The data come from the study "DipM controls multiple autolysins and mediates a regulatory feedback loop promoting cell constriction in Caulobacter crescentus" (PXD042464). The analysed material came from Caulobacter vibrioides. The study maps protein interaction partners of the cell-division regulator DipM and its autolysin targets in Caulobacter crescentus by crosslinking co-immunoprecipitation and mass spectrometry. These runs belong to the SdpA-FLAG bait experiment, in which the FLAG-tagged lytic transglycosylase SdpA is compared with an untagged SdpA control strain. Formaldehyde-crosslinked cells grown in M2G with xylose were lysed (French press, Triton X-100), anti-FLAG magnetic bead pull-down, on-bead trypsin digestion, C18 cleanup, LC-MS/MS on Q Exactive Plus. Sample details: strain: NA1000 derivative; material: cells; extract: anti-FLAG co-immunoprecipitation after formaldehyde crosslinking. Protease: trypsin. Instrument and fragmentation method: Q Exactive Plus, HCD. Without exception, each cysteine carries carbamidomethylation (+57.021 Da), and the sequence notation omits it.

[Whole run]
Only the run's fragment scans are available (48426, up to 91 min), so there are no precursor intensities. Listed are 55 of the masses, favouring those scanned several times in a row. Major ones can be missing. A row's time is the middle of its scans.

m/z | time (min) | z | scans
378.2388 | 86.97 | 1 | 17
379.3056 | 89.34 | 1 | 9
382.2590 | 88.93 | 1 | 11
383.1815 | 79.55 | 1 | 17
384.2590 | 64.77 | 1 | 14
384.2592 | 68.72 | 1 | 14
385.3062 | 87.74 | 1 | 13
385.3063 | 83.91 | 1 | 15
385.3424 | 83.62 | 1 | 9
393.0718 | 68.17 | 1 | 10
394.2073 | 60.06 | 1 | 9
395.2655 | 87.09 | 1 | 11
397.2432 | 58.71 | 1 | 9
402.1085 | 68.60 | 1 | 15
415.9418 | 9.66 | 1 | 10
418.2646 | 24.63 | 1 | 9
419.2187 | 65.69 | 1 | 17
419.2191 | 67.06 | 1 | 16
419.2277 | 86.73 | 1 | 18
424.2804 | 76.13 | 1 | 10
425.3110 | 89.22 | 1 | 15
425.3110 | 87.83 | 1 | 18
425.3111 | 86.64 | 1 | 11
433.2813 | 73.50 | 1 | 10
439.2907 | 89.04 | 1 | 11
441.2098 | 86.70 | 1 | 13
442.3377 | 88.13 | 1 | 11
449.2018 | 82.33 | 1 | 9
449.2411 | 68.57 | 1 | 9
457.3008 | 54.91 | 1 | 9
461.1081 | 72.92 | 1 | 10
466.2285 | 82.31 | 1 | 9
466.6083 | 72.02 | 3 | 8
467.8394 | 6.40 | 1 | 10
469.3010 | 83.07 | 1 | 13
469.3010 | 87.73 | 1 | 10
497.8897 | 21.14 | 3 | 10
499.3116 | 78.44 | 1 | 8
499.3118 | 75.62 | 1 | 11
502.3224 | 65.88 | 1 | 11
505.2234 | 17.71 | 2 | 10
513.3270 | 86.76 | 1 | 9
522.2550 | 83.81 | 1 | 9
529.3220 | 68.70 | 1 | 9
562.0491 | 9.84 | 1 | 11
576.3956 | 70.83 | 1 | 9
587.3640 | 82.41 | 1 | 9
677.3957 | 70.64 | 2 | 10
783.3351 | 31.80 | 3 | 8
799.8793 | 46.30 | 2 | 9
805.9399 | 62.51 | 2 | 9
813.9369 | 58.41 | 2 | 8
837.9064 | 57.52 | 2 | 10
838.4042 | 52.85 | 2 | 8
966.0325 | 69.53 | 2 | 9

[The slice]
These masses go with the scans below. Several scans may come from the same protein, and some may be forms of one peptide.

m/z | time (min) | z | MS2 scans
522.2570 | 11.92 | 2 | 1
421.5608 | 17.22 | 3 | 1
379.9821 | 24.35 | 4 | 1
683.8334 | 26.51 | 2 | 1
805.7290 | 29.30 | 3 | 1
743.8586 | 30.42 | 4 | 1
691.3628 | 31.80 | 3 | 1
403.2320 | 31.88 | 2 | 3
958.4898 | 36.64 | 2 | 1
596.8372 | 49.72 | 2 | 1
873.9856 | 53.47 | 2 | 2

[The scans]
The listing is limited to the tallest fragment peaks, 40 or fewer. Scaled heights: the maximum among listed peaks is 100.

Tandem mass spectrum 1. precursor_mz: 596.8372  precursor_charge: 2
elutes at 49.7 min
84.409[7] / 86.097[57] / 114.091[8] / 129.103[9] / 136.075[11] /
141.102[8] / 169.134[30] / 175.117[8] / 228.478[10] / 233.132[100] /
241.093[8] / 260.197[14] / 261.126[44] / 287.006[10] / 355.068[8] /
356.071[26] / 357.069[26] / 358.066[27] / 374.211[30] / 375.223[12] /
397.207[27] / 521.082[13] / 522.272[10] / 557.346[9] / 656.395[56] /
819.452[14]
Explained peaks: 233.132 = a2, 86.097 = imm L/I, 656.395 = y6, 261.126 = b2, 374.211 = b3, 397.207 = PAID internal, 260.197 = y2, 819.452 = y7, 375.223 = y3, 136.075 = imm Y, 129.103 = y1-H2O
Peptide candidates:
1. M(+15.99)ILYPAIDLK	confident

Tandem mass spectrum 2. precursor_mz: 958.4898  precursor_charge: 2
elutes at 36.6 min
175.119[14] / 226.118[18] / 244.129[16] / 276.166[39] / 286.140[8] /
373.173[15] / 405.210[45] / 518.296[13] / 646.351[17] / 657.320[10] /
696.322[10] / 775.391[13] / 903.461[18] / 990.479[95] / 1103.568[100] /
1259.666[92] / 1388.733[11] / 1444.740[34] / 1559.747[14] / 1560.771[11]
Explained peaks: 1103.568 = y9, 990.479 = y8, 1259.666 = y11, 405.210 = y3, 276.166 = y2, 1444.740 = y13, 903.461 = y7, 226.118 = b3-H2O, 646.351 = y5, 244.129 = b3, 373.173 = SGLD internal, 175.119 = y1, 518.296 = y4, 775.391 = y6, 657.320 = b7, 286.140 = GLD internal
Peptide candidates:
1. VSGLDGQGVLSQEQIETR	confident

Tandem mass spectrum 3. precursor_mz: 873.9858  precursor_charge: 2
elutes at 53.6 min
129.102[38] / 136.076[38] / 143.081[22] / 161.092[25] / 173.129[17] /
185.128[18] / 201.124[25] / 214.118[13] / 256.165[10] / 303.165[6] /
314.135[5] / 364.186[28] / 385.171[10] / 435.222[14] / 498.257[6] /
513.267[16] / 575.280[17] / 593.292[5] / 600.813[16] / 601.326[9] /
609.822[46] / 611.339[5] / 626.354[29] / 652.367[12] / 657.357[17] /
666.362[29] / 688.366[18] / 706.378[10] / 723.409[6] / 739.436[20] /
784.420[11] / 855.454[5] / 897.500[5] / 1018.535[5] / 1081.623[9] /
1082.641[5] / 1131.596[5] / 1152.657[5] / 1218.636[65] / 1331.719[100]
Explained peaks: 1331.719 = b13, 1218.636 = b12, 609.822 = b12(2+), 136.076 = imm Y, 666.362 = b13(2+), 364.186 = b3, 161.092 = y2, 201.124 = b2, 143.081 = y2-H2O, 185.128 = AL internal, 688.366 = b7-H2O, 575.280 = b6-H2O, 657.357 = b13-H2O(2+), 173.129 = a2, 600.813 = b12-H2O(2+), 435.222 = b4, 214.118 = y3-H2O, 706.378 = b7, 256.165 = IAA internal, 385.171 = PSEA internal, 498.257 = PSEAL internal, 303.165 = y4, 611.339 = PSEALI internal, 593.292 = b6, 314.135 = PSE internal
Peptide candidates:
1. SLYAGTIKPSEALIAAAA	confident

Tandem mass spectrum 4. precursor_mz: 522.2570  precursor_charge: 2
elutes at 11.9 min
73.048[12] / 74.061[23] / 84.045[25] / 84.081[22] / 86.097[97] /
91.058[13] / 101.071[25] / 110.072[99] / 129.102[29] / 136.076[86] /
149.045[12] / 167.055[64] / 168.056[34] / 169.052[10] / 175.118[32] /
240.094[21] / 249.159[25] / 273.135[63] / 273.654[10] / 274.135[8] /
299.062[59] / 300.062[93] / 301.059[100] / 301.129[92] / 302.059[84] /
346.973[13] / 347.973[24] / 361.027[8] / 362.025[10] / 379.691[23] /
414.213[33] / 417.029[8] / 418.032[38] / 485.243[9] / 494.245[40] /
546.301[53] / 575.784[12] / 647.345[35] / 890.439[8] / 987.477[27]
Explained peaks: nothing assigned
Peptide candidates: not identified

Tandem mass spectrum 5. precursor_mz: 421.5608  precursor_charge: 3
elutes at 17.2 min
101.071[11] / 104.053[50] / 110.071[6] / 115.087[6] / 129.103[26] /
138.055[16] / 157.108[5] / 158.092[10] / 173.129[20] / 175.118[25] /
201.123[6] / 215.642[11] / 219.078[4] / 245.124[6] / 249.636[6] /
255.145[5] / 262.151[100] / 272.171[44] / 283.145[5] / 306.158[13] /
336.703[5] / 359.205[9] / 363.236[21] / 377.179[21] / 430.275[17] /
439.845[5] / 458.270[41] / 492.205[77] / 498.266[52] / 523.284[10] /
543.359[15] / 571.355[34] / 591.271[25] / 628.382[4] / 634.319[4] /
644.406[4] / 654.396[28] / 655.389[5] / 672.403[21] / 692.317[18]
Explained peaks: 262.151 = y2, 492.205 = y4, 458.270 = b4, 571.355 = b5, 654.396 = b6-H2O, 591.271 = y5, 175.118 = y1, 377.179 = y3, 672.403 = b6, 173.129 = TV-CO internal, 692.317 = y6, 430.275 = a4, 543.359 = a5, 158.092 = y1-NH3, 359.205 = b3, 245.124 = y2-NH3, 201.123 = TV internal, 336.703 = b6(2+), 157.108 = y1-H2O, 644.406 = a6
Peptide candidates:
1. TRTVLTVDDSR	confident

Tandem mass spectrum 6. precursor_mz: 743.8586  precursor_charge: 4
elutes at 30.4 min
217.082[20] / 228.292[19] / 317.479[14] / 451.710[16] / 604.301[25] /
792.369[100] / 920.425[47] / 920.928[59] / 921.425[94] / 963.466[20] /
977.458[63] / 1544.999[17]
Explained peaks: 792.369 = y8, 921.425 = b19(2+) 13C, 977.458 = b20(2+), 920.928 = b19(2+), 920.425 = y9, 604.301 = y6, 217.082 = b2, 451.710 = y9-H2O(2+)
Peptide candidates:
1. TDANSGDQKVEGRPGAGAELVQGMTEAGAR	possible

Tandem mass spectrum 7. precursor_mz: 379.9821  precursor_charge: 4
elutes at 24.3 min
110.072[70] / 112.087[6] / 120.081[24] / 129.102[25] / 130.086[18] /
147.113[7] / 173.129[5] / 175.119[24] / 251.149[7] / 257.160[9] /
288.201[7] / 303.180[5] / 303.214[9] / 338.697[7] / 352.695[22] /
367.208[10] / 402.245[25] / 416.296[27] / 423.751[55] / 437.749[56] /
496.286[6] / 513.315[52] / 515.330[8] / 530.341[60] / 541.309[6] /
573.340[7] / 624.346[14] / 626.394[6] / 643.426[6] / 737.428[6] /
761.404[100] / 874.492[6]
Explained peaks: 761.404 = b7, 110.072 = imm H, 530.341 = y4, 437.749 = b8(2+), 513.315 = y4-NH3, 416.296 = y3, 129.102 = y1-H2O, 352.695 = b6(2+), 130.086 = y1-NH3, 257.160 = y4-NH3(2+), 303.214 = y2, 251.149 = b2, 147.113 = y1, 626.394 = y5-NH3, 874.492 = b8, 643.426 = y5, 112.087 = imm R-NH3, 496.286 = LRPE internal
Peptide candidates:
1. HLRPEAGLLNLRK	confident

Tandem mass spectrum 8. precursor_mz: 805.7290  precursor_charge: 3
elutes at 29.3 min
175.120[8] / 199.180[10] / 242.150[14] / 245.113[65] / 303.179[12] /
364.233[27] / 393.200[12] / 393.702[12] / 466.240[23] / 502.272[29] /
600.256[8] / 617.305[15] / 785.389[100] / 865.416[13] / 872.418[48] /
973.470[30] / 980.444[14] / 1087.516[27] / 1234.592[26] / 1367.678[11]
Explained peaks: 785.389 = y7, 872.418 = y8, 973.470 = y9, 502.272 = y4, 364.233 = b3, 1087.516 = y10, 1234.592 = y11, 617.305 = y5, 393.702 = y7(2+) 13C, 393.200 = y7(2+), 303.179 = y2, 199.180 = a2, 175.120 = y1
Peptide candidates:
1. LLHGDMDKATVFNTSPADQAQR	probable

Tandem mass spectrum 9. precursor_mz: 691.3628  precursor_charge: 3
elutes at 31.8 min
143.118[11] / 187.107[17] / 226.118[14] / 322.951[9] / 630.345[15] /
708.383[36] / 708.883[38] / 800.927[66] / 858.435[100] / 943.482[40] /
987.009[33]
Explained peaks: 858.435 = y15(2+), 800.927 = y14(2+), 943.482 = y17(2+), 708.883 = y12(2+) 13C, 708.383 = y12(2+), 987.009 = y18(2+), 187.107 = b2, 630.345 = y10(2+), 226.118 = b3-H2O
Peptide candidates:
1. VSGLDGQGVLSQEQIETRR	probable

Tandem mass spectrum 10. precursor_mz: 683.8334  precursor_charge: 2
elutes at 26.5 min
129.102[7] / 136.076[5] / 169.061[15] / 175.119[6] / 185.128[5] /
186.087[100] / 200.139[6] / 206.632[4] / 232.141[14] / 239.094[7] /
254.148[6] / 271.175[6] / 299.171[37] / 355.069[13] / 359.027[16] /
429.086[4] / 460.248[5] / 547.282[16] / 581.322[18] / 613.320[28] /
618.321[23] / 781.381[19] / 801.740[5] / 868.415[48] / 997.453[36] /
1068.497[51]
Explained peaks: 186.087 = b2, 1068.497 = y10, 868.415 = y8, 299.171 = b3, 997.453 = y9, 618.321 = y6, 781.381 = y7, 547.282 = y5, 169.061 = b2-NH3, 232.141 = y2, 271.175 = a3, 175.119 = y1, 460.248 = y4, 136.076 = imm Y, 185.128 = IA internal
Peptide candidates:
1. ANIAESYASVEGR	confident

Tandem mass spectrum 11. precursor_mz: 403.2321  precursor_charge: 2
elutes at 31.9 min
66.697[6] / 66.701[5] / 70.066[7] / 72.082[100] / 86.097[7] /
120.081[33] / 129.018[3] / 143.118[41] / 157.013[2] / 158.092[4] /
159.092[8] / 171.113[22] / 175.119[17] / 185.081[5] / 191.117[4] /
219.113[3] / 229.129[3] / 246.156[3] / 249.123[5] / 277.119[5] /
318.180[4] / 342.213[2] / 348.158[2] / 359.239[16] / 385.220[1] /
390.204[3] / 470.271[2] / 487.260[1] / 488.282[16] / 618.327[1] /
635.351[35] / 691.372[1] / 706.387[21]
Explained peaks: 72.082 = imm V, 143.118 = a2, 635.351 = y5, 120.081 = imm F, 171.113 = b2, 706.387 = y6, 175.119 = y1, 488.282 = y4, 359.239 = y3, 86.097 = imm L/I, 249.123 = FE-CO internal, 277.119 = FE internal, 191.117 = AF-CO internal, 318.180 = b3, 158.092 = y1-NH3, 229.129 = y2-NH3, 246.156 = y2, 219.113 = AF internal, 390.204 = FEL internal, 342.213 = y3-NH3, 470.271 = y4-H2O, 618.327 = y5-NH3
Peptide candidates:
1. VAFELAR	confident

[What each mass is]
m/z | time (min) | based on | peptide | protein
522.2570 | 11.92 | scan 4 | unassigned | -
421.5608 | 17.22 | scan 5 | TRTVLTVDDSR | cheYI
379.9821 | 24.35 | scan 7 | HLRPEAGLLNLRK | leuB
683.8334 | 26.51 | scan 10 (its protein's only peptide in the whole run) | ANIAESYASVEGR | smpB (rests on one peptide)
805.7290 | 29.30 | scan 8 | LLHGDMDKATVFNTSPADQAQR | hisA
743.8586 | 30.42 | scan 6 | TDANSGDQKVEGRPGAGAELVQGMTEAGAR (uncertain) | Multidrug/protein/lipid ABC transporter family, ATP-binding and permease protein (A0A0H3CD50), if the peptide is right
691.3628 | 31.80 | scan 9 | VSGLDGQGVLSQEQIETRR | RND family efflux transporter, MFP subunit (A0A0H3CC02)
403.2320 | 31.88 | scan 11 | VAFELAR | leuB
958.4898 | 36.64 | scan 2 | VSGLDGQGVLSQEQIETR | RND family efflux transporter, MFP subunit (A0A0H3CC02)
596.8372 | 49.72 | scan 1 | M(+15.99)ILYPAIDLK | hisA
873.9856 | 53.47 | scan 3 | SLYAGTIKPSEALIAAAA | hisA

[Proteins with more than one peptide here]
- Scans 1, 3 and 8: 3 peptides of 1-(5-phosphoribosyl)-5-[(5-phosphoribosylamino)methylideneamino] imidazole-4-carboxamide isomerase (hisA, Q9A230). These scans cover residues 1-10, 17-38 and 224-241 of its 241 residues.
- Scans 2 and 9: 2 peptides of RND family efflux transporter, MFP subunit (CCNA_03300, A0A0H3CC02). These scans cover residues 142-160 of its 369 residues.
- Scans 7 and 11: 2 peptides of 3-isopropylmalate dehydrogenase (leuB, Q9ABN3). These scans cover residues 80-92 and 170-176 of its 350 residues.